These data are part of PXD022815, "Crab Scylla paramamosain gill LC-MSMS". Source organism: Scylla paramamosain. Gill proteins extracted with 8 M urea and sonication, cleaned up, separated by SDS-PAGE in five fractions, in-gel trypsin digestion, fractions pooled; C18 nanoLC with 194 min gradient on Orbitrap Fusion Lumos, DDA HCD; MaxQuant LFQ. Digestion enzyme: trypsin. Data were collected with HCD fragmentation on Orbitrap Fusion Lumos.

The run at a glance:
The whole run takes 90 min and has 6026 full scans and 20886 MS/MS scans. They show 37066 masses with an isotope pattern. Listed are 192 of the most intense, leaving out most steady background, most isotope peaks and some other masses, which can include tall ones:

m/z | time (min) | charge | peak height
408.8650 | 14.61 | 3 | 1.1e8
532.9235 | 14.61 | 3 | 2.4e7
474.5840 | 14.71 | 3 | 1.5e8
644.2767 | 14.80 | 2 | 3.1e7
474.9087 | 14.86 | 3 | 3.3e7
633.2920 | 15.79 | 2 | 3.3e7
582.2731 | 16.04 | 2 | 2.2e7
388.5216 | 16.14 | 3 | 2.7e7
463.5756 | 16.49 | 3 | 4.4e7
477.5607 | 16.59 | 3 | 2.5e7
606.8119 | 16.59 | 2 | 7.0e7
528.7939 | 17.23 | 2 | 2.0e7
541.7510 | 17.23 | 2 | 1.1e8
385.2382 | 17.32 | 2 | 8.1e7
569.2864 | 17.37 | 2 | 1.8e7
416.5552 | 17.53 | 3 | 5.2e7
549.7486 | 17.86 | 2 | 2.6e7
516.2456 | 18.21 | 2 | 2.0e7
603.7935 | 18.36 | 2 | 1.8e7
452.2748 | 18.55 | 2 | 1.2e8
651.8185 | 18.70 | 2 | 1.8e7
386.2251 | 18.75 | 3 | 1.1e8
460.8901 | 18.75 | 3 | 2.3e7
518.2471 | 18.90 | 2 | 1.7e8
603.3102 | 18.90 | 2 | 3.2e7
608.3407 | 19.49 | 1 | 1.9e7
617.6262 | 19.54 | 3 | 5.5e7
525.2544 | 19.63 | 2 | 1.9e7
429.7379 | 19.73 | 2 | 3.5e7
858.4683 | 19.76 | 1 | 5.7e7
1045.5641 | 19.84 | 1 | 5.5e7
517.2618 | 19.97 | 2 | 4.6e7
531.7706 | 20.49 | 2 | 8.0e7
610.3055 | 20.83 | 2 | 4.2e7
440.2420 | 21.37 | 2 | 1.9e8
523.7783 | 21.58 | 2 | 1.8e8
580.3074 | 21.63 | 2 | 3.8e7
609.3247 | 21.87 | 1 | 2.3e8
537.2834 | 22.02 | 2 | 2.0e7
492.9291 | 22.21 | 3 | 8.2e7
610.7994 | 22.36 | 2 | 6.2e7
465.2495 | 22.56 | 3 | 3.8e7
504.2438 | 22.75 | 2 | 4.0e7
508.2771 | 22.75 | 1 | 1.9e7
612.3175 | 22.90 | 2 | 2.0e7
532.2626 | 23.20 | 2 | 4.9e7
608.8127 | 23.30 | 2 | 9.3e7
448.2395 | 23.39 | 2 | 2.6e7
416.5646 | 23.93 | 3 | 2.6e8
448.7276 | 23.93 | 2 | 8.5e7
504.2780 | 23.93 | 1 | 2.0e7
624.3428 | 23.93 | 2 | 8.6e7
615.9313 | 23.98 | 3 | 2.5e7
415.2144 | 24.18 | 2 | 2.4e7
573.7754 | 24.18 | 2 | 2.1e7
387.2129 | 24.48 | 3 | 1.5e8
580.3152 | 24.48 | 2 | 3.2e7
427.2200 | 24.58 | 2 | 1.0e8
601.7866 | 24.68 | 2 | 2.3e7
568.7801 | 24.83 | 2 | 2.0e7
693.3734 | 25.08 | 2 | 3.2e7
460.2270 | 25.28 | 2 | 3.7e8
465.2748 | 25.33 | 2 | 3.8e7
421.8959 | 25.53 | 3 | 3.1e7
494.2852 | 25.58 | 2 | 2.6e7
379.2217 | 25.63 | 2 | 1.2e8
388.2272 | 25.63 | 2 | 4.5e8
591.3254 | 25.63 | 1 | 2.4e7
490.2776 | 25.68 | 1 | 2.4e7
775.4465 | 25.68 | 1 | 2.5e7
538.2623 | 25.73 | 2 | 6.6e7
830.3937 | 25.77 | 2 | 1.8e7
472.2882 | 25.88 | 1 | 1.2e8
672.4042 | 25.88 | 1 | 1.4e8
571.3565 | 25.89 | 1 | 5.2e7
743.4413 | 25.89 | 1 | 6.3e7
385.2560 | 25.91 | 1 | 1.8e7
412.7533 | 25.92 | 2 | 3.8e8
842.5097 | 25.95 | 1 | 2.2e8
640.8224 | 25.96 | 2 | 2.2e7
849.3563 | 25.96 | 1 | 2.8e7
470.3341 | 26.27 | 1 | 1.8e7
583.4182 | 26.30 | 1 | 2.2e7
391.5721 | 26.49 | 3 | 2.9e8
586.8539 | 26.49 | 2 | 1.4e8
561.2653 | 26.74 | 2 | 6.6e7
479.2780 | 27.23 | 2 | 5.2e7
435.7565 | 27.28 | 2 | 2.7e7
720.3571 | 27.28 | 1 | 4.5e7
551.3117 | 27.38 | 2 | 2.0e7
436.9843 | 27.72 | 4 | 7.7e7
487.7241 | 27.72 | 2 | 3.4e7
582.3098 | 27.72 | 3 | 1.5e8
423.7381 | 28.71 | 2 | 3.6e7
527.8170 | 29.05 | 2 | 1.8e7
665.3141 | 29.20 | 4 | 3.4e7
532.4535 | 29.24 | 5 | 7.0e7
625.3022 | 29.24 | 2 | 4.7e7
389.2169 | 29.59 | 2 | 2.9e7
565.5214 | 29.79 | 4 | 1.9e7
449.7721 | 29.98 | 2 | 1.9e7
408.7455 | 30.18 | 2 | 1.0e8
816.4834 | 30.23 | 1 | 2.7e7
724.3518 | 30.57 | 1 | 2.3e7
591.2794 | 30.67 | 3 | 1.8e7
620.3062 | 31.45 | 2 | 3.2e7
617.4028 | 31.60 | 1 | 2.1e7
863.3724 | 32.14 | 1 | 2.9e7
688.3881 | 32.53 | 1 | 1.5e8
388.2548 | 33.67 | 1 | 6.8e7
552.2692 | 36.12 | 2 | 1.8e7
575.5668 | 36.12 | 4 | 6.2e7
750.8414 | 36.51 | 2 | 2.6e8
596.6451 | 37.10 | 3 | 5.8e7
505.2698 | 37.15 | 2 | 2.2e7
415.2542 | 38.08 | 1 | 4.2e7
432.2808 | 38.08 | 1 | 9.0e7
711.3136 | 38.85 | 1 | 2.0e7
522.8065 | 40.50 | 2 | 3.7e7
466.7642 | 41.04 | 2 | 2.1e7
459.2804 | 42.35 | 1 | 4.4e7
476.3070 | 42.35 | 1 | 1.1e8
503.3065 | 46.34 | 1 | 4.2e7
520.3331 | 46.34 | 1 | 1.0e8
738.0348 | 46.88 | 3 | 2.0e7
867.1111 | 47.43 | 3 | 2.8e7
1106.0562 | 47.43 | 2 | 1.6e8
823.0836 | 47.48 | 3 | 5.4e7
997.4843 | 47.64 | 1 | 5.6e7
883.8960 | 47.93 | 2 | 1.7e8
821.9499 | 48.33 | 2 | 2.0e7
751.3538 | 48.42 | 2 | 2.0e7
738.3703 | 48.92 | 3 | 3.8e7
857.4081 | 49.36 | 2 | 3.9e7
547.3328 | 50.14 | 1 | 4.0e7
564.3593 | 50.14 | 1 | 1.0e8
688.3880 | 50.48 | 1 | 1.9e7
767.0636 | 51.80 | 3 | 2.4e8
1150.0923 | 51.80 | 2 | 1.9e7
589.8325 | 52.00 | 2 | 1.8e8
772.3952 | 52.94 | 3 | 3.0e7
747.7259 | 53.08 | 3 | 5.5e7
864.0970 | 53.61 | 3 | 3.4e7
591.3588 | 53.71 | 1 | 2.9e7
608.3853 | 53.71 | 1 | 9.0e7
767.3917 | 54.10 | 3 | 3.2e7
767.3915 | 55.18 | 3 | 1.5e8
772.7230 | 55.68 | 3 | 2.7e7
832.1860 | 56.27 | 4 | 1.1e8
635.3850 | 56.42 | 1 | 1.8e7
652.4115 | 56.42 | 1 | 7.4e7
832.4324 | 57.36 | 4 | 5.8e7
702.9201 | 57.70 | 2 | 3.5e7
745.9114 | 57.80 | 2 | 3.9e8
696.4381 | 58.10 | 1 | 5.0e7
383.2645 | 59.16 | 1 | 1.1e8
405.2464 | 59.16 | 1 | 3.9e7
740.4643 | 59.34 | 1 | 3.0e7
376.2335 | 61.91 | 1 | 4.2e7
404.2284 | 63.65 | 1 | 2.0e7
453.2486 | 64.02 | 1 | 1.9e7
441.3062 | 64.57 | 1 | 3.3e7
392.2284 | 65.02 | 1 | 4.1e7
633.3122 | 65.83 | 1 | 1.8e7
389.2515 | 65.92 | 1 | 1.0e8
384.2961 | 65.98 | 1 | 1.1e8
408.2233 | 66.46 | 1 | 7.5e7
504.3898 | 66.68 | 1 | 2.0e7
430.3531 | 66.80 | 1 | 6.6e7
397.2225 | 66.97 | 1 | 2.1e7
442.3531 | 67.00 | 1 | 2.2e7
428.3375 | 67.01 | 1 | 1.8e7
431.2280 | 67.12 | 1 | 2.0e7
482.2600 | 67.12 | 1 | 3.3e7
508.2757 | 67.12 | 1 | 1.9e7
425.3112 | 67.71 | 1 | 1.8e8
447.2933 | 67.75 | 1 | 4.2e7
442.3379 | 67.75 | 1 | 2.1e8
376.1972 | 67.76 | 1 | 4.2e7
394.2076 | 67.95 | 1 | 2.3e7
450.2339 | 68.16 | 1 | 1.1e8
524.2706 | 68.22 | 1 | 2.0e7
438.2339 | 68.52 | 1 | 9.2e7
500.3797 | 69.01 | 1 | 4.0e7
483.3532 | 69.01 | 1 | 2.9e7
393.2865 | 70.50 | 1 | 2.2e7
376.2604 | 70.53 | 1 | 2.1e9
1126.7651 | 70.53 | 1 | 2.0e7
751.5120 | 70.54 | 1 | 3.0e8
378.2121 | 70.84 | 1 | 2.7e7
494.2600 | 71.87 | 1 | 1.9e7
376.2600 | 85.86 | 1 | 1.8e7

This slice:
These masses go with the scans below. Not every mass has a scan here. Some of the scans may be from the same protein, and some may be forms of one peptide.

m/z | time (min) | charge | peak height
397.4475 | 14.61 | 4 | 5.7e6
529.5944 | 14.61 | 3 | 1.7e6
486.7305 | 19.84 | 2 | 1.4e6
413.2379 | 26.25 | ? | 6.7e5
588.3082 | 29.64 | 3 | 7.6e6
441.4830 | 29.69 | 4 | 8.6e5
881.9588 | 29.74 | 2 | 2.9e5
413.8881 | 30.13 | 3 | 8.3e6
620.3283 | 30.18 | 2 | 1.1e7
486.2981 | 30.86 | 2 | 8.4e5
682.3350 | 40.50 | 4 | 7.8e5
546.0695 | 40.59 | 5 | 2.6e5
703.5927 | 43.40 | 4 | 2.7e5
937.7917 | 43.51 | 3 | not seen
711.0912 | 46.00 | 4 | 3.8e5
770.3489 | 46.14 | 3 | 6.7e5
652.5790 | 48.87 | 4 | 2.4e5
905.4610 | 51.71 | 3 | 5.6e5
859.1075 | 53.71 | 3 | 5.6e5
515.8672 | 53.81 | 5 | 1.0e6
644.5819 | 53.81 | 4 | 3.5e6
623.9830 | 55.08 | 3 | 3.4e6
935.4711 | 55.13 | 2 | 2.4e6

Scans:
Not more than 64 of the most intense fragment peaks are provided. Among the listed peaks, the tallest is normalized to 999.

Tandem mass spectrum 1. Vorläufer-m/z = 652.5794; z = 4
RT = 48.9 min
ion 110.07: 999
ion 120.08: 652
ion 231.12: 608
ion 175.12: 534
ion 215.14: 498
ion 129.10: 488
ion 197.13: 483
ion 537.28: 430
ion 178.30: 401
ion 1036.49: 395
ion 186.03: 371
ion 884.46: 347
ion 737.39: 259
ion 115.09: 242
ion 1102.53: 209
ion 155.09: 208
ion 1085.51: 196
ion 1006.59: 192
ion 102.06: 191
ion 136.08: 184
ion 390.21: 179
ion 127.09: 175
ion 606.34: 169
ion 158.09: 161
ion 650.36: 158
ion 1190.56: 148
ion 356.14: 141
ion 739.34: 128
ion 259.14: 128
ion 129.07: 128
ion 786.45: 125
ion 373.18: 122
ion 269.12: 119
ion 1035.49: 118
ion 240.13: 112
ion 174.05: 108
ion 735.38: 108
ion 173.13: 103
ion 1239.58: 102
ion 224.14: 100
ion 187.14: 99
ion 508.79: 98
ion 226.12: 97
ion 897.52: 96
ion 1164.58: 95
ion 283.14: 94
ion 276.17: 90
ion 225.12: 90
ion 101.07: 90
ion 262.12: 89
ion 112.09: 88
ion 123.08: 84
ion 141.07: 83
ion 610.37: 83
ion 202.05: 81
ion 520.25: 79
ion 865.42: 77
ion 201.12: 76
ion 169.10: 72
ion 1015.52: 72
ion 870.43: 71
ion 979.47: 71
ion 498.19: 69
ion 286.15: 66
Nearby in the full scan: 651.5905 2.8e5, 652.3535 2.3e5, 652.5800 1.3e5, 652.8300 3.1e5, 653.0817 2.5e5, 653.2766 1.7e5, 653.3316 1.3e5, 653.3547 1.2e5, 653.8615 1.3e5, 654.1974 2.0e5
Fragment ions: immonium H (110.07) | immonium F (120.08) | y1 (175.12) | a2 (215.14) | y4 (537.28) | y7 (884.46) | y6 (737.39) | y8 (1102.53) | y8-NH3 (1085.51) | a1 (102.06) | y3 (390.21) | y1-NH3 (158.09) | y5 (650.36) | internal HW[+31.9898] (356.14) | b6-H2O (739.34) | y2-NH3 (259.14) | y3-NH3 (373.18) | internal SL-CO (173.13) | y9 (1239.58) | y2 (276.17) | b2-H2O (225.12) | immonium Q (101.07) | internal FN (262.12) | immonium R-NH3 (112.09) | y4-NH3 (520.25) | internal SL (201.12) | b7 (870.43) | b15^2 (979.47) | internal ER (286.15)
Putative peptide: ELNDERLLEQKHW[+31.9898]FSLFNTR
Match confidence: strong
Runners-up: none close
Source protein: Hemocyanin subunit 1 (A0A0U1ZVT9)

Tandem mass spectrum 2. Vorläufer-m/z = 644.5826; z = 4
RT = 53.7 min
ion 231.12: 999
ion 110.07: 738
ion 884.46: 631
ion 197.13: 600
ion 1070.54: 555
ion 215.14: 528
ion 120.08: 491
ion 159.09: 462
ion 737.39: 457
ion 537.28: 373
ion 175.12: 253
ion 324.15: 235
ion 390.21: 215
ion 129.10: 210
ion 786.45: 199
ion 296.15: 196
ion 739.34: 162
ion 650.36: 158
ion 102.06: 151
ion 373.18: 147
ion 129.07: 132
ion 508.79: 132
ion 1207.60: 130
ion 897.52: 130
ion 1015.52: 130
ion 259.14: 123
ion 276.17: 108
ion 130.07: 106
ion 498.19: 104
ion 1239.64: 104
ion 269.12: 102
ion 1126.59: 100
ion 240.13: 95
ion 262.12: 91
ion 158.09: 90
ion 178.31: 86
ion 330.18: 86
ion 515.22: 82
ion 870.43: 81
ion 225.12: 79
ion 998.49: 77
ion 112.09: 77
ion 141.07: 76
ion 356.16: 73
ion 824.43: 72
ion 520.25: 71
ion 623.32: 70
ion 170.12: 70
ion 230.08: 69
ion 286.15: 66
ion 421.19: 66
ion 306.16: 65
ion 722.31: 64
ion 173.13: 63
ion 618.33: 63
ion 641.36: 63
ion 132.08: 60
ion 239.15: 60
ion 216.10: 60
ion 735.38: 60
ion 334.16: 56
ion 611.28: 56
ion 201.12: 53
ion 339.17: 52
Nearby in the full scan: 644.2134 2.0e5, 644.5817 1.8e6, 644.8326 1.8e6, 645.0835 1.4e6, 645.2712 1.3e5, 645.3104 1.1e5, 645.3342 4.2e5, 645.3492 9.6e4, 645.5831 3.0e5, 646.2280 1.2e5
Compared with scan 1, the neutral mass is about 31.99 Da lighter. The peaks in common include that scan's b7, y1, y2, y3, y4, y5, y6 and y7. Shifted by that mass: that scan's y8 to 1070.54, y9 to 1207.60.
Fragment ions: immonium H (110.07) | y7 (884.46) | y8 (1070.54) | a2 (215.14) | immonium F (120.08) | immonium W (159.09) | y6 (737.39) | y4 (537.28) | y1 (175.12) | internal HW (324.15) | y3 (390.21) | internal HW-CO (296.15) | b6-H2O (739.34) | y5 (650.36) | a1 (102.06) | y3-NH3 (373.18) | y9 (1207.60) | y2-NH3 (259.14) | y2 (276.17) | internal FN (262.12) | y1-NH3 (158.09) | internal NDER (515.22) | b7 (870.43) | b2-H2O (225.12) | immonium R-NH3 (112.09) | y4-NH3 (520.25) | internal ND (230.08) | internal ER (286.15) | internal WFS (421.19) | internal WF-CO (306.16) | internal SL-CO (173.13) | internal NT (216.10) | internal WF (334.16) | internal SL (201.12) | b3-H2O (339.17)
Putative peptide: ELNDERLLEQKHWFSLFNTR
Match confidence: very strong
Runners-up: none close
Source protein: Hemocyanin subunit 1 (A0A0U1ZVT9)

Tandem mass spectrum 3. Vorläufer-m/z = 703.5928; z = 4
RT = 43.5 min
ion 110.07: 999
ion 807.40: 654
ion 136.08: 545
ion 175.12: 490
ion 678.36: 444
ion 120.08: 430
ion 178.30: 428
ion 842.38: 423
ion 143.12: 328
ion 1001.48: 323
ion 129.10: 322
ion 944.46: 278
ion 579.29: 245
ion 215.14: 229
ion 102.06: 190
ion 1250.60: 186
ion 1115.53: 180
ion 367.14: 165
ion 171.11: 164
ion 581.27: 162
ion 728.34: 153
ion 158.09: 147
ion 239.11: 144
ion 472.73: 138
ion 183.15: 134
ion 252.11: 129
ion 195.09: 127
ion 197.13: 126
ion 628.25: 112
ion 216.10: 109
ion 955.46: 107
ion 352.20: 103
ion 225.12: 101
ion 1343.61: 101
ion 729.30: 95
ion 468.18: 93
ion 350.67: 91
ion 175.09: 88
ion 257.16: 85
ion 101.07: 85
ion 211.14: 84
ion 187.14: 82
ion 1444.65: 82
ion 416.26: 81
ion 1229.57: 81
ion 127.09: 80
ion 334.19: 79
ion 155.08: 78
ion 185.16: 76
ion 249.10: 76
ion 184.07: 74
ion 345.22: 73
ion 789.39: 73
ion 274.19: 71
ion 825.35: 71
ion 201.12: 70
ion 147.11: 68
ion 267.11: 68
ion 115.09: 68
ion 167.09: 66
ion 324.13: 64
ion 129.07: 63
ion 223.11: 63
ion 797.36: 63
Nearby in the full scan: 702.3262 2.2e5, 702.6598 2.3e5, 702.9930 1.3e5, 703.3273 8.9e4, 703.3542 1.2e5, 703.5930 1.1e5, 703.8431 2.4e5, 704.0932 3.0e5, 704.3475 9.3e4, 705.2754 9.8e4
Fragment ions: immonium H (110.07) | y7 (807.40) | y1 (175.12) | y6 (678.36) | immonium F (120.08) | b7 (842.38) | internal IG-CO (143.12) | y9 (1001.48) | y8 (944.46) | y5 (579.29) | b2 (215.14) | immonium E (102.06) | y10 (1115.53) | internal HND (367.14) | internal IG (171.11) | b5 (581.27) | b6 (728.34) | y1-NH3 (158.09) | internal TH (239.11) | y8^2 (472.73) | internal HN (252.11) | internal GH (195.09) | b2-H2O (197.13) | internal TN (216.10) | b8 (955.46) | b3 (352.20) | y12 (1343.61) | internal THND (468.18) | y2-NH3 (257.16) | a2 (187.14) | y13 (1444.65) | y4 (416.26) | y11 (1229.57) | b3-H2O (334.19) | internal HE-H2O (249.10) | y3 (345.22) | y7-H2O (789.39) | y2 (274.19) | b7-NH3 (825.35) | internal HE (267.11) | internal GH-CO (167.09) | internal GHE (324.13)
Putative peptide: LTHNDFNIEIGITNNNGHEVM[+31.9898]AAVR
Match confidence: strong
Runners-up: none close
Source protein: a variant or close relative of Hemocyanin subunit 1 (A0A0U1ZVT9)

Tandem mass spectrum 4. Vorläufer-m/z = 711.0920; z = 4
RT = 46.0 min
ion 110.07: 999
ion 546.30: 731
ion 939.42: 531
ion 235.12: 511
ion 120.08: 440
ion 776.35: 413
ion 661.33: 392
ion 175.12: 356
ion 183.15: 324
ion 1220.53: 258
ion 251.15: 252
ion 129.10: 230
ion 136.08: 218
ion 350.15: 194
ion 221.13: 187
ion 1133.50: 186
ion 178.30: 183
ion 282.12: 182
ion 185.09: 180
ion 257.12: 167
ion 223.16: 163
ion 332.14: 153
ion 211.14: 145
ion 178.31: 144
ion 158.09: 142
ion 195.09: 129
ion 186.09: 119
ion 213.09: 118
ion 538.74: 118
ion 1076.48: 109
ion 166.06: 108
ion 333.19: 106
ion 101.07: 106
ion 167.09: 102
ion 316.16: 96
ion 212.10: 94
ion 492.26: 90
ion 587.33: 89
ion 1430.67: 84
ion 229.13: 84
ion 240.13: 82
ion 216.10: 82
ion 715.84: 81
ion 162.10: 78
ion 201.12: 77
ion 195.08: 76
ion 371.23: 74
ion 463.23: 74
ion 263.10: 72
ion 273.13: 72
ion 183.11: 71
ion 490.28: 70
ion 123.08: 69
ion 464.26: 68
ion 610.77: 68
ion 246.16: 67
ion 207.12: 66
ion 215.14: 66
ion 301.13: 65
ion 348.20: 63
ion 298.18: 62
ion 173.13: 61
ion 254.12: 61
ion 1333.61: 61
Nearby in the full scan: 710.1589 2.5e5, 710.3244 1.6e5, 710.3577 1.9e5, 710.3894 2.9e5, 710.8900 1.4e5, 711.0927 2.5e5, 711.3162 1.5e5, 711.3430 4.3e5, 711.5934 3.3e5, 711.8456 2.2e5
Fragment ions: immonium H (110.07) | y6 (546.30) | y9 (939.42) | internal PH (235.12) | immonium F (120.08) | y8 (776.35) | y7 (661.33) | y1 (175.12) | internal PL-CO (183.15) | y12 (1220.53) | internal HL (251.15) | immonium Y (136.08) | b3 (350.15) | y11 (1133.50) | internal SGH (282.12) | a2 (185.09) | internal HL-CO (223.16) | b3-H2O (332.14) | internal PL (211.14) | y1-NH3 (158.09) | internal GH (195.09) | b2 (213.09) | y10^2 (538.74) | y10 (1076.48) | y3 (333.19) | immonium Q (101.07) | internal GH-CO (167.09) | y3-NH3 (316.16) | internal PLSGH (492.26) | y14 (1430.67) | y2-NH3 (229.13) | internal SQ (216.10) | y14^2 (715.84) | internal LS (201.12) | b2-H2O (195.08) | internal LKE (371.23) | b4 (463.23) | internal FD (263.10) | internal HY-CO (273.13) | internal LS-H2O (183.11) | y12^2 (610.77) | y2 (246.16) | internal PH-CO (207.12) | internal HY (301.13) | internal PHL (348.20) | internal PLS (298.18) | internal LS-CO (173.13) | y13 (1333.61)
Putative peptide: DPHLKELSQTFDPLSGHYDDGGVSAR
Match confidence: very strong
Runners-up: none close
Source protein: Hemocyanin subunit 1 (A0A0U1ZVT9)

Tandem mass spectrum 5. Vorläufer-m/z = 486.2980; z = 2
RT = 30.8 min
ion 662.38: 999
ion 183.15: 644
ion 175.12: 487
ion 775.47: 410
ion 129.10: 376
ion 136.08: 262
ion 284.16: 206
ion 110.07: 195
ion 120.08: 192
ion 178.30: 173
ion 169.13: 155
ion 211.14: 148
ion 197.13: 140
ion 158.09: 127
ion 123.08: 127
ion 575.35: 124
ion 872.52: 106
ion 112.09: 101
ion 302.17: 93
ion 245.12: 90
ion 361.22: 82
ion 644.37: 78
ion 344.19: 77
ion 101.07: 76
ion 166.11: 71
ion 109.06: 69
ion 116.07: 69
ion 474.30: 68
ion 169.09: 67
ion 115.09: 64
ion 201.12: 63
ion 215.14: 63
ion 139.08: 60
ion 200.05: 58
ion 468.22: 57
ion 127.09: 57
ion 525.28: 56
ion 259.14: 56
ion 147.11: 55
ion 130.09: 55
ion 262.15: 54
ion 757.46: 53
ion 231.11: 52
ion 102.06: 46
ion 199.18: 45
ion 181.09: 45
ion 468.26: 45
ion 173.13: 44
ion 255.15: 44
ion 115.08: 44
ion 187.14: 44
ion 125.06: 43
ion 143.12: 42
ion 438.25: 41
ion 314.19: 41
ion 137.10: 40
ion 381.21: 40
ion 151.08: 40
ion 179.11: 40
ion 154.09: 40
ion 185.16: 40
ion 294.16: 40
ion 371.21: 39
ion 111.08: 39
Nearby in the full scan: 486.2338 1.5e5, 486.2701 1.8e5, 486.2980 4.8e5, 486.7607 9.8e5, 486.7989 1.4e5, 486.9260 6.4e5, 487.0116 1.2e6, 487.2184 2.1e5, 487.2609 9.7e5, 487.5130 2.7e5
Fragment ions: y6 (662.38) | internal PI-CO (183.15) | y1 (175.12) | y7 (775.47) | internal IST-H2O (284.16) | a2 (169.13) | internal PI (211.14) | b2 (197.13) | y1-NH3 (158.09) | y5 (575.35) | y8 (872.52) | immonium R-NH3 (112.09) | internal IST (302.17) | y2-NH3 (245.12) | y3 (361.22) | y6-H2O (644.37) | y3-NH3 (344.19) | y4 (474.30) | internal IS (201.12) | internal TI (215.14) | y2 (262.15) | y7-H2O (757.46) | internal IS-CO (173.13) | internal TI-CO (187.14)
Putative peptide: VPISTIVSR
Match confidence: very strong
Runners-up: none close
Source protein: a variant or close relative of Hemocyanin subunit 1 (A0A0U1ZVT9)

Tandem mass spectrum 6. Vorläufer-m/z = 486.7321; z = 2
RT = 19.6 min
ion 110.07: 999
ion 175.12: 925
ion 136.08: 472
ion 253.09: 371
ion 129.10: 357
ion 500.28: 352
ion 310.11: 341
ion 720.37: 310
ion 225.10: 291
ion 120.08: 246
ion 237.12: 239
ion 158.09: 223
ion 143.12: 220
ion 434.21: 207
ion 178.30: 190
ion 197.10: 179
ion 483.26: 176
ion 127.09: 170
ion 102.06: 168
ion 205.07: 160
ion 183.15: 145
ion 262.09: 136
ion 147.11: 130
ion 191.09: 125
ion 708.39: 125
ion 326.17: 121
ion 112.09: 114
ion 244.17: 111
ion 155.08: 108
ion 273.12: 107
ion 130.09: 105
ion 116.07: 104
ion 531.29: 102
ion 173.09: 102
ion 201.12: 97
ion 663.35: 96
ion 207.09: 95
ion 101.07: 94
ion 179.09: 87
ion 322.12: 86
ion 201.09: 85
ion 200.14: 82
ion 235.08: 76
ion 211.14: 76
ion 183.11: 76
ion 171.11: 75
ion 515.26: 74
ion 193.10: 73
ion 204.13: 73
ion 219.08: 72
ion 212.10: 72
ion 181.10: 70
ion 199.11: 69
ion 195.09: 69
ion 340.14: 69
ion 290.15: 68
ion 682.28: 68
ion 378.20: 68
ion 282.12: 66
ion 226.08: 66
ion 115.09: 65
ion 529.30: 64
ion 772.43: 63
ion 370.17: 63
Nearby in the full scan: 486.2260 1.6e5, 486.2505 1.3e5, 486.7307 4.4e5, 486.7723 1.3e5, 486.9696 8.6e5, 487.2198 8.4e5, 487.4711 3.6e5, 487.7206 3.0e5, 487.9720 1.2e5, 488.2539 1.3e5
Fragment ions: immonium H (110.07) | y1 (175.12) | immonium Y (136.08) | b2 (253.09) | y4 (500.28) | b3 (310.11) | y6 (720.37) | a2 (225.10) | y1-NH3 (158.09) | y4-NH3 (483.26) | internal PL-CO (183.15) | internal PLD (326.17) | immonium R-NH3 (112.09) | y2-NH3 (273.12) | y5 (663.35) | b2-H2O (235.08) | internal PL (211.14) | internal HG (195.09) | y2 (290.15) | a3 (282.12)
Putative peptide: [+27.9949]-SHGYPLDR
Match confidence: strong
Runners-up: none close
Source protein: a variant or close relative of Hemocyanin subunit 1 (A0A0U1ZVT9)

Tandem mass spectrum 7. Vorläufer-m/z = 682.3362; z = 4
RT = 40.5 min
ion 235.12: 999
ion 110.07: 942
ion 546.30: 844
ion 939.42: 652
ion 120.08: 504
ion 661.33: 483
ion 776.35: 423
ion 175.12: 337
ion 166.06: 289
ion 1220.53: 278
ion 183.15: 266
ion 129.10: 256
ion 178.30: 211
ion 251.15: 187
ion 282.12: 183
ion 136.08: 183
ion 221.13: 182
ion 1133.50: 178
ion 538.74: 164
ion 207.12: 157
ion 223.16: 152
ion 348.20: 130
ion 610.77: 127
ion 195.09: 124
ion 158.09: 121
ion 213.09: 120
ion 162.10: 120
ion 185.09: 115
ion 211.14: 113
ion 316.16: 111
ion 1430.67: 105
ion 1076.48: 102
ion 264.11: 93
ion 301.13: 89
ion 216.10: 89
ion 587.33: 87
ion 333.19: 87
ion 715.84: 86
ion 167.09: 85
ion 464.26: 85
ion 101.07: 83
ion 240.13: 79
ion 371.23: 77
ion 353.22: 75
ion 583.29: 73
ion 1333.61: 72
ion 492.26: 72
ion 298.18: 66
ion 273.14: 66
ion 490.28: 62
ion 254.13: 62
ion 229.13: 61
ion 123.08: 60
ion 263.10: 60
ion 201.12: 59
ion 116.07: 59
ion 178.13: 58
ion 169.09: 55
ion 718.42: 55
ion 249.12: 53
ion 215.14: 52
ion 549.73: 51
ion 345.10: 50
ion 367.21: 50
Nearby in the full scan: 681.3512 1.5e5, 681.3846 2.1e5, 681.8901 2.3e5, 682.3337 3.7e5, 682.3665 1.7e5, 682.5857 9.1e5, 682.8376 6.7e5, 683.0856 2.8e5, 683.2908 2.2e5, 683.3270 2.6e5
Relative to scan 4, this peptide measures about 115.02 Da lighter. Shared peaks include that scan's y10, y10^2, y11, y12, y12^2, y13, y14 and y14^2. Moved by the same mass: scan 4's b3 to 235.12 (b2 here), b4 to 348.20 (b3 here).
Fragment ions: b2 (235.12) | immonium H (110.07) | y6 (546.30) | y9 (939.42) | immonium F (120.08) | y7 (661.33) | y8 (776.35) | y1 (175.12) | y12 (1220.53) | internal PL-CO (183.15) | internal HL (251.15) | internal SGH (282.12) | immonium Y (136.08) | internal TF-CO (221.13) | y11 (1133.50) | y10^2 (538.74) | a2 (207.12) | internal HL-CO (223.16) | b3 (348.20) | y12^2 (610.77) | internal GH (195.09) | y1-NH3 (158.09) | internal DP (213.09) | internal DP-CO (185.09) | internal PL (211.14) | y3-NH3 (316.16) | y14 (1430.67) | y10 (1076.48) | internal SGH-H2O (264.11) | internal HY (301.13) | internal SQ (216.10) | b5-H2O (587.33) | y3 (333.19) | y14^2 (715.84) | internal GH-CO (167.09) | immonium Q (101.07) | internal LKE (371.23) | internal LKE-H2O (353.22) | y13 (1333.61) | internal PLSGH (492.26) | internal PLS (298.18) | internal HY-CO (273.14) | y2-NH3 (229.13) | internal FD (263.10) | internal LS (201.12) | b6 (718.42) | internal TF (249.12) | internal DDGG (345.10)
Putative peptide: PHLKELSQTFDPLSGHYDDGGVSAR
Match confidence: very strong
Runners-up: none close
Source protein: Hemocyanin subunit 1 (A0A0U1ZVT9)

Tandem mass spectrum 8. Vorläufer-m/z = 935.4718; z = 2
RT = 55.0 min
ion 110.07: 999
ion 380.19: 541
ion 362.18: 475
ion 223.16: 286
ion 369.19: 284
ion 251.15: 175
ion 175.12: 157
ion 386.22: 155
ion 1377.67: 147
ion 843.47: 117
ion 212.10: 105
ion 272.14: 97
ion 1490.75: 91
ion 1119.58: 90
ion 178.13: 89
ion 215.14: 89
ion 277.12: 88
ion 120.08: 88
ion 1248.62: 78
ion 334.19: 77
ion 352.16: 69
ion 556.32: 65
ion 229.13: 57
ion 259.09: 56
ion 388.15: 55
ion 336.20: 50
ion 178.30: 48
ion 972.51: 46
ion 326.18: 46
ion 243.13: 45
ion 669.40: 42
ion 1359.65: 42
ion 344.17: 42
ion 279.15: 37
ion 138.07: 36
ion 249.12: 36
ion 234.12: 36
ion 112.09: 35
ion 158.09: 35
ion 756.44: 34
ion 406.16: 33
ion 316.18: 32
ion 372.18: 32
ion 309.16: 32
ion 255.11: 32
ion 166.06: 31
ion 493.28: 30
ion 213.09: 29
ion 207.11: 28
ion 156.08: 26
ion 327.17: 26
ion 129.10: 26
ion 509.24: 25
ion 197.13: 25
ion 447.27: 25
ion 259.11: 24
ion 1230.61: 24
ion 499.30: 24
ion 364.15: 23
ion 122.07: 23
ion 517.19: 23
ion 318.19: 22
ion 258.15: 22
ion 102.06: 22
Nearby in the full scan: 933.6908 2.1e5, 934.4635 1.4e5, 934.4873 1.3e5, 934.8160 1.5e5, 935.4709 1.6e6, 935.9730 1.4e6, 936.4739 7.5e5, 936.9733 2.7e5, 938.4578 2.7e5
Fragment ions: immonium H (110.07) | b3 (380.19) | b3-H2O (362.18) | internal LH-CO (223.16) | y3-NH3 (369.19) | internal LH (251.15) | y1 (175.12) | y3 (386.22) | y12 (1377.67) | y8 (843.47) | internal PN (212.10) | y2-NH3 (272.14) | y13 (1490.75) | y10 (1119.58) | a2 (215.14) | internal EF (277.12) | immonium F (120.08) | y11 (1248.62) | y5 (556.32) | internal EE (259.09) | internal EEF-H2O (388.15) | y9 (972.51) | b2 (243.13) | y6 (669.40) | y12-H2O (1359.65) | internal EF-CO (249.12) | immonium R-NH3 (112.09) | y1-NH3 (158.09) | y7 (756.44) | internal EEF (406.16) | internal IEE (372.18) | b4 (493.28) | internal HIEE (509.24) | internal EF-H2O (259.11) | y11-H2O (1230.61) | y4 (499.30) | internal FES (364.15) | internal SLG (258.15) | a1 (102.06)
Putative peptide: ELHIEEFESSLGLPNR
Match confidence: very strong
Runners-up: none close
Source protein: a variant or close relative of Hemocyanin subunit 1 (A0A0U1ZVT9)

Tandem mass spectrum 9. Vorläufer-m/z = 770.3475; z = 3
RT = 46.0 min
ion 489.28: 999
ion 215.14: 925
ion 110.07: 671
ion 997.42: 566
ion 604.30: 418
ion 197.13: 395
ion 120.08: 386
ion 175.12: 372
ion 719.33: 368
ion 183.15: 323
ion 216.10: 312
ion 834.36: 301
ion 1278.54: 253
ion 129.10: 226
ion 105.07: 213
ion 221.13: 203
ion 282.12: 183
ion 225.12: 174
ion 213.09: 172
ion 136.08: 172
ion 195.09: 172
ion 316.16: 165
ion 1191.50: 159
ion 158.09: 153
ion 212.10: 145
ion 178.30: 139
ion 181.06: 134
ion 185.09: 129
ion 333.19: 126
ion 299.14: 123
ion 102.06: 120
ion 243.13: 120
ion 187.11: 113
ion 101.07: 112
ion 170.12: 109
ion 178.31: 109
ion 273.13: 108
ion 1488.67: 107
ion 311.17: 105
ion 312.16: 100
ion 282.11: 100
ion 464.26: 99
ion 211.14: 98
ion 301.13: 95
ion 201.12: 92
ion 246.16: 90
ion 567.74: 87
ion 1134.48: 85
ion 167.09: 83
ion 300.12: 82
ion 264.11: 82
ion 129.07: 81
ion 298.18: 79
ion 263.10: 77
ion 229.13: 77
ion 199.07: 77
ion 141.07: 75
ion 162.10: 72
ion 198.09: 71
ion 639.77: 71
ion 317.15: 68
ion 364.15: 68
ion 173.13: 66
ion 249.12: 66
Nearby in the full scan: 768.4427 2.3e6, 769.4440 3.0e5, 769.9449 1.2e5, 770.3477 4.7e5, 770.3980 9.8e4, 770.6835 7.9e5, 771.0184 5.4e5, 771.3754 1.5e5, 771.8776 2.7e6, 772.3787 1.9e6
Fragment ions: y5 (489.28) | a2 (215.14) | immonium H (110.07) | y9 (997.42) | y6 (604.30) | immonium F (120.08) | y1 (175.12) | y7 (719.33) | internal PL-CO (183.15) | internal SQ (216.10) | y8 (834.36) | y12 (1278.54) | internal TF-CO (221.13) | internal SGH (282.12) | b2-H2O (225.12) | internal DP (213.09) | immonium Y (136.08) | internal GH (195.09) | y3-NH3 (316.16) | y11 (1191.50) | y1-NH3 (158.09) | internal DP-CO (185.09) | y3 (333.19) | internal SQT-H2O (299.14) | a1 (102.06) | b2 (243.13) | internal VS (187.11) | immonium Q (101.07) | internal HY-CO (273.13) | y14 (1488.67) | b3-H2O (312.16) | internal PL (211.14) | internal HY (301.13) | internal LS (201.12) | y2 (246.16) | y10^2 (567.74) | y10 (1134.48) | internal GH-CO (167.09) | internal SGH-H2O (264.11) | internal PLS (298.18) | internal FD (263.10) | y2-NH3 (229.13) | internal SQ-H2O (198.09) | y12^2 (639.77) | internal SQT (317.15) | internal TFD (364.15) | internal LS-CO (173.13) | internal TF (249.12)
Putative peptide: ELSQTFDPLSGHYDDDGVSAR
Match confidence: very strong
Runners-up: none close
Source protein: a variant or close relative of Hemocyanin subunit 1 (A0A0U1ZVT9)

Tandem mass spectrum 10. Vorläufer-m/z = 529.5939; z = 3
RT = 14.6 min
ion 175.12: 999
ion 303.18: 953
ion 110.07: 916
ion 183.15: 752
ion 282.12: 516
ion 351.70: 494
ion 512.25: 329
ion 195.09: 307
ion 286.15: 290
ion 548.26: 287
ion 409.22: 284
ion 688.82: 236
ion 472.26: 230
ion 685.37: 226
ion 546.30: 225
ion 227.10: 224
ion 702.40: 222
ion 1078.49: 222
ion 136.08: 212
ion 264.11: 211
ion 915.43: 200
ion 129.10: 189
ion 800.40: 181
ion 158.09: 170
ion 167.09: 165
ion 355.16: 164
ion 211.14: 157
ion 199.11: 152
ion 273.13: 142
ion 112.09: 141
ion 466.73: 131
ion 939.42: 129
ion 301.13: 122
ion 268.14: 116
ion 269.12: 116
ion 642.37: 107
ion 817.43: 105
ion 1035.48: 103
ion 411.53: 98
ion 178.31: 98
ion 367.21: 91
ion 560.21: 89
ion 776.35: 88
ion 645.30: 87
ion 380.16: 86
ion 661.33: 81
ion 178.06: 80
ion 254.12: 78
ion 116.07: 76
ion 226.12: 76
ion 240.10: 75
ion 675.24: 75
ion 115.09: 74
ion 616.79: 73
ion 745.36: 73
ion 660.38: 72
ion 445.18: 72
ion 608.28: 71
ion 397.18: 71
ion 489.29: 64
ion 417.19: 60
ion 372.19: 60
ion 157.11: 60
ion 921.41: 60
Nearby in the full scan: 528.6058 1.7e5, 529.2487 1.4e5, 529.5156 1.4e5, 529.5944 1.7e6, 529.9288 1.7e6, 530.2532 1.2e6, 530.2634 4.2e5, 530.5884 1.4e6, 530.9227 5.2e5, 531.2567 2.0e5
Fragment ions: y1 (175.12) | immonium H (110.07) | a2 (183.15) | internal SGH (282.12) | y7^2 (351.70) | internal GH (195.09) | y10^2 (548.26) | y8^2 (409.22) | y13^2 (688.82) | y4-NH3 (472.26) | y7-NH3 (685.37) | y7 (702.40) | y10-NH3 (1078.49) | immonium Y (136.08) | internal SGH-H2O (264.11) | y9-NH3 (915.43) | y8-NH3 (800.40) | y1-NH3 (158.09) | internal GH-CO (167.09) | b2 (211.14) | internal HY-CO (273.13) | immonium R-NH3 (112.09) | y9^2 (466.73) | internal HY (301.13) | y8 (817.43) | y12^2 (645.30) | y11^2 (616.79) | y14^2 (745.36) | internal SGHY (445.18) | y11-NH3^2 (608.28) | y4 (489.29) | y1-H2O (157.11)
Putative peptide: PLSGHYDDGGVSARR
Match confidence: very strong
Runners-up: none close
Source protein: Hemocyanin subunit 1 (A0A0U1ZVT9)

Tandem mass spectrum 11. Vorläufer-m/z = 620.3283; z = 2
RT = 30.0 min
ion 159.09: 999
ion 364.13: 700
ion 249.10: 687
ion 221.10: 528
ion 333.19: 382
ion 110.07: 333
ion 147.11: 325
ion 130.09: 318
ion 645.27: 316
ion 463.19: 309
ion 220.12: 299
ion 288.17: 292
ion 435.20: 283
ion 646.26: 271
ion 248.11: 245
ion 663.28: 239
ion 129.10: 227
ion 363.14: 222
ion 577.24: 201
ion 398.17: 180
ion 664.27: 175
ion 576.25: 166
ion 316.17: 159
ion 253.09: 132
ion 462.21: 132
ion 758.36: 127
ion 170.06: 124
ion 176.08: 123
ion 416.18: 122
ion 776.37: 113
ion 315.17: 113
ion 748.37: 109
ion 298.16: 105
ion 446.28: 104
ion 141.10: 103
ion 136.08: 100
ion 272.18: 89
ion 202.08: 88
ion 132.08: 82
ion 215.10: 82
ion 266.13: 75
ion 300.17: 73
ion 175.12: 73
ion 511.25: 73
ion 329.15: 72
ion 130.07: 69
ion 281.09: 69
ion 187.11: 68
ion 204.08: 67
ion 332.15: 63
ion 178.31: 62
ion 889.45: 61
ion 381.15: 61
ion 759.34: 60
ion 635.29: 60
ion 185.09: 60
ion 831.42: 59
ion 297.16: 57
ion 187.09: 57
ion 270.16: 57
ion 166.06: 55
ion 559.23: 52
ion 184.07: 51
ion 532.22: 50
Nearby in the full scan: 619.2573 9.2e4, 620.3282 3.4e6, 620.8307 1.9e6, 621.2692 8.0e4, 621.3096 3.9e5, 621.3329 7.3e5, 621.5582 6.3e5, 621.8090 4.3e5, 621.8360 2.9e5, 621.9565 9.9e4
Fragment ions: immonium W (159.09) | b3-NH3 (364.13) | b2-NH3 (249.10) | y2 (333.19) | immonium H (110.07) | y1 (147.11) | y1-NH3 (130.09) | b4-NH3 (463.19) | b2-H2O (248.11) | b6-H2O (663.28) | y1-H2O (129.10) | b3-H2O (363.14) | b5-NH3 (577.24) | b6-NH3 (664.27) | b5-H2O (576.25) | y2-NH3 (316.17) | internal HD (253.09) | b4-H2O (462.21) | internal DVNS (416.18) | b7-H2O (776.37) | internal NSI (315.17) | y3 (446.28) | internal LW-CO (272.18) | internal NS (202.08) | internal DV (215.10) | b2 (266.13) | internal LW (300.17) | internal DVN (329.15) | internal DV-CO (187.11) | b6-H2O^2 (332.15) | b8-H2O (889.45) | b3 (381.15) | internal NSI-H2O (297.16) | internal NS-H2O (184.07)
Putative peptide: QHDVNSILWK
Match confidence: very strong
Runners-up: none close
Source protein: Hemocyanin subunit 1 (A0A0U1ZVT9)

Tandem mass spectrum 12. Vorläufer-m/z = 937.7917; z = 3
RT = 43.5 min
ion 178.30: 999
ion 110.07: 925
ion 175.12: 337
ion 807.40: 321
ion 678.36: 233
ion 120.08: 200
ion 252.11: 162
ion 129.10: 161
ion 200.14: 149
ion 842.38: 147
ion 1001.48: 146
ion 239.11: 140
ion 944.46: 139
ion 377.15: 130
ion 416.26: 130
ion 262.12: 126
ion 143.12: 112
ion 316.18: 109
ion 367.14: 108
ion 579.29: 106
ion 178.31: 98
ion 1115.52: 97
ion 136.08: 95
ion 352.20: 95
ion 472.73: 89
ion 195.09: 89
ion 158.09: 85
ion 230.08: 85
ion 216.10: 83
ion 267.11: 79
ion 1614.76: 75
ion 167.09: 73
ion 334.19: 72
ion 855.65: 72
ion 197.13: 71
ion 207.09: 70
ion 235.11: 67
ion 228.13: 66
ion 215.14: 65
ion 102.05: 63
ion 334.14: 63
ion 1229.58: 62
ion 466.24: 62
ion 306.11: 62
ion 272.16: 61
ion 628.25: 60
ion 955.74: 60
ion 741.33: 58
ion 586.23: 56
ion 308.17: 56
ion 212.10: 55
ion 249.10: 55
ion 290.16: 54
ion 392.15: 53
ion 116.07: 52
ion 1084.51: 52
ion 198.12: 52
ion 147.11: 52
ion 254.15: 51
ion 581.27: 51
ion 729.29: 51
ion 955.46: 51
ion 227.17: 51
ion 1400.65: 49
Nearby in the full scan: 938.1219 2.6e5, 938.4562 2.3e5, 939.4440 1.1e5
Same neutral mass as scan 3, in a different charge state and at about the same time. Recurring here: scan 3's y5, y6, y7, y8, y8^2, y9, y10 and y11.
Fragment ions: immonium H (110.07) | y1 (175.12) | y7 (807.40) | y6 (678.36) | immonium F (120.08) | internal HN (252.11) | internal NI-CO (200.14) | b7 (842.38) | y9 (1001.48) | internal TH (239.11) | y8 (944.46) | internal NDF (377.15) | y4 (416.26) | internal FN (262.12) | internal HND (367.14) | y5 (579.29) | y10 (1115.52) | b3 (352.20) | y8^2 (472.73) | internal GH (195.09) | y1-NH3 (158.09) | internal ND (230.08) | internal TN (216.10) | internal HE (267.11) | y15 (1614.76) | internal GH-CO (167.09) | b3-H2O (334.19) | b2-H2O (197.13) | internal NI (228.13) | b2 (215.14) | immonium E (102.05) | internal VM[+31.9898]A (334.14) | y11 (1229.58) | b4 (466.24) | internal M[+31.9898]AA (306.11) | internal GIT (272.16) | internal HE-H2O (249.10) | internal EVM[+31.9898] (392.15) | b9 (1084.51) | internal GIT-H2O (254.15) | b5 (581.27) | b8 (955.46)
Putative peptide: LTHNDFNIEIGITNNNGHEVM[+31.9898]AAVR
Match confidence: strong
Runners-up: none close
Source protein: a variant or close relative of Hemocyanin subunit 1 (A0A0U1ZVT9)

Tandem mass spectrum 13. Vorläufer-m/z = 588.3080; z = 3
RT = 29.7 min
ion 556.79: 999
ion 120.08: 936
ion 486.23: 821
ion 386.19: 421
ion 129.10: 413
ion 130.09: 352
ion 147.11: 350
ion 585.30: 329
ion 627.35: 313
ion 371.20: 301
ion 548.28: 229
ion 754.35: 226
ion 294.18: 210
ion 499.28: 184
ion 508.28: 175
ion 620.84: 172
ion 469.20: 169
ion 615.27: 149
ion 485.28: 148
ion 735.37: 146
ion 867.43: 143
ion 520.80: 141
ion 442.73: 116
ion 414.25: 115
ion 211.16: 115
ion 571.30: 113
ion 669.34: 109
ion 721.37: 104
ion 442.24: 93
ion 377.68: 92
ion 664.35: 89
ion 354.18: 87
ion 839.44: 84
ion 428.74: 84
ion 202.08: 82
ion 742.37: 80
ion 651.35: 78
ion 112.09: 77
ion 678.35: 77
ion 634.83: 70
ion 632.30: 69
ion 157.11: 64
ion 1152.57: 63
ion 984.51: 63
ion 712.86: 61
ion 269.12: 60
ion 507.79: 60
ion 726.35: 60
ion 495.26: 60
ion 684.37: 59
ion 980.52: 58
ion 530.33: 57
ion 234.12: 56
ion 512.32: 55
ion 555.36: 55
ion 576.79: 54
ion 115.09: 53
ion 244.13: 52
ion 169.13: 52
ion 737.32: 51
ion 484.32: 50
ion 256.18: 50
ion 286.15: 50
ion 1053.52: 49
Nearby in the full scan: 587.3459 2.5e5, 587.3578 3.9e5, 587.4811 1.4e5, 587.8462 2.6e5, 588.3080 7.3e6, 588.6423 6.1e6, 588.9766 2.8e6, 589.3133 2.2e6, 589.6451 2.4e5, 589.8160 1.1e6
Fragment ions: b9^2 (556.79) | b2-NH3^2 (120.08) | b4 (486.23) | b6^2 (386.19) | y1-H2O (129.10) | y1-NH3 (130.09) | y1 (147.11) | b10^2 (585.30) | b3 (371.20) | b9-NH3^2 (548.28) | b6-NH3 (754.35) | y2 (294.18) | b8^2 (499.28) | b4-NH3 (469.20) | b5 (615.27) | b13^2 (735.37) | b7-NH3 (867.43) | b7^2 (442.73) | b12-H2O^2 (669.34) | b6-NH3^2 (377.68) | b3-NH3 (354.18) | internal SN (202.08) | y6 (651.35) | immonium R-NH3 (112.09) | b12^2 (678.35) | b11^2 (634.83) | b10-NH3 (1152.57) | y4 (495.26) | b8-NH3 (980.52) | internal ERII (512.32) | b10-NH3^2 (576.79) | internal GVS (244.13) | b2 (256.18) | internal ER (286.15)
Putative peptide: RVDDERIIN[+0.9840]GVSNFK
Match confidence: very strong
Runners-up: none close
Source protein: a variant or close relative of Hemocyanin subunit 1 (A0A0U1ZVT9)

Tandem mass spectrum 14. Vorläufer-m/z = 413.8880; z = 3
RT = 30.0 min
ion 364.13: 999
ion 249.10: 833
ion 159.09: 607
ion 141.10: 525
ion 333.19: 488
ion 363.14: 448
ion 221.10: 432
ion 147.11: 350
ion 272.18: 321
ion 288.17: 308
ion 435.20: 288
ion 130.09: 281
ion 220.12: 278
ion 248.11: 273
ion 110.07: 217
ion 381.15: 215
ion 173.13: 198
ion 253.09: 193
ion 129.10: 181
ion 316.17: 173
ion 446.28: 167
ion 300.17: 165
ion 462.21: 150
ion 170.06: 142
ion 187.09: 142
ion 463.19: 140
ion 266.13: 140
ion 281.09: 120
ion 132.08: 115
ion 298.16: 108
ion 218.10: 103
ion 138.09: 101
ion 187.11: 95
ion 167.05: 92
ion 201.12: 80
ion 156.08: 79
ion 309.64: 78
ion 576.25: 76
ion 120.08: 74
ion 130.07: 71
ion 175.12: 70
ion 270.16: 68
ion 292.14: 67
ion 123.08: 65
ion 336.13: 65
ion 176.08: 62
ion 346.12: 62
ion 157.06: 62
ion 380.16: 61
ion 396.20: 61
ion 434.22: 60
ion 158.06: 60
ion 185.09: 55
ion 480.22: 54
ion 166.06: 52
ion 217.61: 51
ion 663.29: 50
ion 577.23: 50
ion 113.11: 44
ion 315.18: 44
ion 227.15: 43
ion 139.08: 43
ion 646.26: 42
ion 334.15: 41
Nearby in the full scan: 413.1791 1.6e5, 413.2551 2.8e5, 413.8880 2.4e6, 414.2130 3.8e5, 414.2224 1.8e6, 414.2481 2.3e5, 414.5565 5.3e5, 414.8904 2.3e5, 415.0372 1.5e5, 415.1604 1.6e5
The same neutral mass as scan 11, in a different charge state and at about the same time. Recurring here: scan 11's b2, b3, y1, y2 and y3.
Fragment ions: b3-NH3 (364.13) | b2-NH3 (249.10) | immonium W (159.09) | y2 (333.19) | b3-H2O (363.14) | y1 (147.11) | internal LW-CO (272.18) | y1-NH3 (130.09) | b2-H2O (248.11) | immonium H (110.07) | b3 (381.15) | internal SI-CO (173.13) | internal HD (253.09) | y1-H2O (129.10) | y2-NH3 (316.17) | y3 (446.28) | internal LW (300.17) | b4-H2O (462.21) | b4-NH3 (463.19) | b2 (266.13) | internal SI (201.12) | b5-H2O (576.25) | b4 (480.22) | b6-H2O (663.29) | b5-NH3 (577.23) | y2-H2O (315.18)
Putative peptide: QHDVNSILWK
Match confidence: very strong
Runners-up: none close
Source protein: Hemocyanin subunit 1 (A0A0U1ZVT9)

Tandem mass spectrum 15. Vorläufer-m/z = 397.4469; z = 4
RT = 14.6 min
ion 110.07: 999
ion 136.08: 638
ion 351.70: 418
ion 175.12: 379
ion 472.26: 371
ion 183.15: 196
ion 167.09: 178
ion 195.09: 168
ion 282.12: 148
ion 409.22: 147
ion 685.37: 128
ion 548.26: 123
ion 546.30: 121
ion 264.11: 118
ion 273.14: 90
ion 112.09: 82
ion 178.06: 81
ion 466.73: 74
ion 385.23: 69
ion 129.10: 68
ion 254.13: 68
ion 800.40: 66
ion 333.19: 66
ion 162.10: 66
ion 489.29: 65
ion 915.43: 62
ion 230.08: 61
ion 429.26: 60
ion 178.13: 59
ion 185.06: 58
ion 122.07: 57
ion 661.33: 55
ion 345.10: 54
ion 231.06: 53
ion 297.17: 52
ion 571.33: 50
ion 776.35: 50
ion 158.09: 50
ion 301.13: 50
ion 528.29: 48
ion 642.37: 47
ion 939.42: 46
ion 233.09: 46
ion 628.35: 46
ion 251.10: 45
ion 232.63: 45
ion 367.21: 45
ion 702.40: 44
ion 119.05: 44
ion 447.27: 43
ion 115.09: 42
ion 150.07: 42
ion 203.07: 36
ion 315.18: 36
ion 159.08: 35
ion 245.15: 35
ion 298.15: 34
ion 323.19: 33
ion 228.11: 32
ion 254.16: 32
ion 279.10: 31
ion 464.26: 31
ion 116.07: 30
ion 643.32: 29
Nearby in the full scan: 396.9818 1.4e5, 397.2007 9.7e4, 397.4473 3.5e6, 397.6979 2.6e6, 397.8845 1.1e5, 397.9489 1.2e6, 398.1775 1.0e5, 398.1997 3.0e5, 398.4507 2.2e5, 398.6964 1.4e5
The same neutral mass as scan 10, at another charge and at about the same time. The peaks in common include that scan's y1, y4, y7, y7^2, y8^2, y9^2 and y10^2.
Fragment ions: immonium H (110.07) | immonium Y (136.08) | y7^2 (351.70) | y1 (175.12) | y4-NH3 (472.26) | a2 (183.15) | internal GH-CO (167.09) | internal GH (195.09) | internal SGH (282.12) | y8^2 (409.22) | y7-NH3 (685.37) | y10^2 (548.26) | internal SGH-H2O (264.11) | internal HY-CO (273.14) | immonium R-NH3 (112.09) | y9^2 (466.73) | y3-NH3 (385.23) | y8-NH3 (800.40) | y4 (489.29) | y9-NH3 (915.43) | internal DGG (230.08) | internal DDGG (345.10) | internal DD (231.06) | internal SAR-H2O (297.17) | y5-NH3 (571.33) | y1-NH3 (158.09) | internal HY (301.13) | y6-NH3 (628.35) | internal YD-CO (251.10) | y7 (702.40) | internal DD-CO (203.07) | internal SAR (315.18) | internal SA (159.08) | y4^2 (245.15) | y6^2 (323.19) | internal YD (279.10)
Putative peptide: PLSGHYDDGGVSARR
Match confidence: very strong
Runners-up: none close
Source protein: Hemocyanin subunit 1 (A0A0U1ZVT9)

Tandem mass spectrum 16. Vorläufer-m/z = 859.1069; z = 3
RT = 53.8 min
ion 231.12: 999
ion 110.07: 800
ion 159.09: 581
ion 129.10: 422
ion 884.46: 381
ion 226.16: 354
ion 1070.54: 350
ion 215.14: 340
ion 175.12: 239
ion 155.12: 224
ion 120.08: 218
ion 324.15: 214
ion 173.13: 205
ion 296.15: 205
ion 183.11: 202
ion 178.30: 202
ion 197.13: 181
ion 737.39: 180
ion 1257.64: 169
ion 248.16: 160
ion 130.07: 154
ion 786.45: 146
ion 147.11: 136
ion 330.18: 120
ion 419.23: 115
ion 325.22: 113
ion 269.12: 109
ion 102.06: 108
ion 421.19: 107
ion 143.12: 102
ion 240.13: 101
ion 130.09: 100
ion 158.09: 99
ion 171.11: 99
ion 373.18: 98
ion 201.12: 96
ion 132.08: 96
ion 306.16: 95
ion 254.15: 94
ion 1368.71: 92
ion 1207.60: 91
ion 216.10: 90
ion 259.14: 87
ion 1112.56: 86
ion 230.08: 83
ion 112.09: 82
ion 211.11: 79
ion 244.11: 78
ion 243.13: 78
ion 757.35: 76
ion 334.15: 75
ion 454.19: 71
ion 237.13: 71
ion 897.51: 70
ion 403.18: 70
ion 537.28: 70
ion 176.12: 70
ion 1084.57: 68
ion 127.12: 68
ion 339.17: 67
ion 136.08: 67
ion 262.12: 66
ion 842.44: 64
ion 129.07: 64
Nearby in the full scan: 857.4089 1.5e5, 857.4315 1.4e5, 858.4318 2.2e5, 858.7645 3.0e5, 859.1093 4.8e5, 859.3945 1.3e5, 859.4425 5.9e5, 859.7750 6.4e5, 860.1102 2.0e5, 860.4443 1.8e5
Same neutral mass as scan 2, in a different charge state and at about the same time. Recurring here: scan 2's y1, y4, y6, y7, y8 and y9.
Fragment ions: immonium H (110.07) | immonium W (159.09) | y7 (884.46) | y8 (1070.54) | a2 (215.14) | y1 (175.12) | immonium F (120.08) | y6 (737.39) | a1 (102.06) | internal WFS (421.19) | y1-NH3 (158.09) | y3-NH3 (373.18) | b11 (1368.71) | y9 (1207.60) | y2-NH3 (259.14) | b9 (1112.56) | immonium R-NH3 (112.09) | b2 (243.13) | b6 (757.35) | b4-H2O (454.19) | internal WFS-H2O (403.18) | y4 (537.28) | a9 (1084.57) | b3-H2O (339.17)
Putative peptide: ELNDERLLEQKHWFSLFNTR
Match confidence: strong
Runners-up: none close
Source protein: Hemocyanin subunit 1 (A0A0U1ZVT9)

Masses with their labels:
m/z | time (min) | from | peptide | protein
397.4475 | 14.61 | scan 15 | PLSGHYDDGGVSARR | Hemocyanin subunit 1 (A0A0U1ZVT9)
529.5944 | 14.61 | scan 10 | PLSGHYDDGGVSARR | Hemocyanin subunit 1 (A0A0U1ZVT9)
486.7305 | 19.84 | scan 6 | [+27.9949]-SHGYPLDR | a variant or close relative of Hemocyanin subunit 1 (A0A0U1ZVT9)
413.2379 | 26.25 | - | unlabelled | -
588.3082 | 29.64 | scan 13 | RVDDERIIN[+0.9840]GVSNFK | a variant or close relative of Hemocyanin subunit 1 (A0A0U1ZVT9)
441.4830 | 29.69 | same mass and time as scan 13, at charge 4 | RVDDERIIN[+0.9840]GVSNFK | a variant or close relative of Hemocyanin subunit 1 (A0A0U1ZVT9)
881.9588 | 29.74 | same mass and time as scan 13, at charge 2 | RVDDERIIN[+0.9840]GVSNFK | a variant or close relative of Hemocyanin subunit 1 (A0A0U1ZVT9)
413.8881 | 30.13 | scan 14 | QHDVNSILWK | Hemocyanin subunit 1 (A0A0U1ZVT9)
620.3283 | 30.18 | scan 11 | QHDVNSILWK | Hemocyanin subunit 1 (A0A0U1ZVT9)
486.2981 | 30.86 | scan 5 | VPISTIVSR | a variant or close relative of Hemocyanin subunit 1 (A0A0U1ZVT9)
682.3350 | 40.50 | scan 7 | PHLKELSQTFDPLSGHYDDGGVSAR | Hemocyanin subunit 1 (A0A0U1ZVT9)
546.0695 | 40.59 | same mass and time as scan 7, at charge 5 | PHLKELSQTFDPLSGHYDDGGVSAR | Hemocyanin subunit 1 (A0A0U1ZVT9)
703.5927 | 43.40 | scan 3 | LTHNDFNIEIGITNNNGHEVM[+31.9898]AAVR | a variant or close relative of Hemocyanin subunit 1 (A0A0U1ZVT9)
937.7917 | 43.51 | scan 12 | LTHNDFNIEIGITNNNGHEVM[+31.9898]AAVR | a variant or close relative of Hemocyanin subunit 1 (A0A0U1ZVT9)
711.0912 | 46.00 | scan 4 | DPHLKELSQTFDPLSGHYDDGGVSAR | Hemocyanin subunit 1 (A0A0U1ZVT9)
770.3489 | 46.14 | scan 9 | ELSQTFDPLSGHYDDDGVSAR | a variant or close relative of Hemocyanin subunit 1 (A0A0U1ZVT9)
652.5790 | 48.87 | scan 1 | ELNDERLLEQKHW[+31.9898]FSLFNTR | Hemocyanin subunit 1 (A0A0U1ZVT9)
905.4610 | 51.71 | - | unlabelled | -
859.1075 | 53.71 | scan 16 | ELNDERLLEQKHWFSLFNTR | Hemocyanin subunit 1 (A0A0U1ZVT9)
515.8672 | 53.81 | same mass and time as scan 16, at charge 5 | ELNDERLLEQKHWFSLFNTR | Hemocyanin subunit 1 (A0A0U1ZVT9)
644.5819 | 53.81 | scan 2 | ELNDERLLEQKHWFSLFNTR | Hemocyanin subunit 1 (A0A0U1ZVT9)
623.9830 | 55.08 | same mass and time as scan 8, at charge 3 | ELHIEEFESSLGLPNR | a variant or close relative of Hemocyanin subunit 1 (A0A0U1ZVT9)
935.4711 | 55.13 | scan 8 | ELHIEEFESSLGLPNR | a variant or close relative of Hemocyanin subunit 1 (A0A0U1ZVT9)

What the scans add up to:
- Scans 1, 2, 3, 4, 5, 6, 7, 8, 9, 10, 11, 12, 13, 14, 15 and 16: 11 peptides of Hemocyanin subunit 1 (A0A0U1ZVT9) or of its close relatives.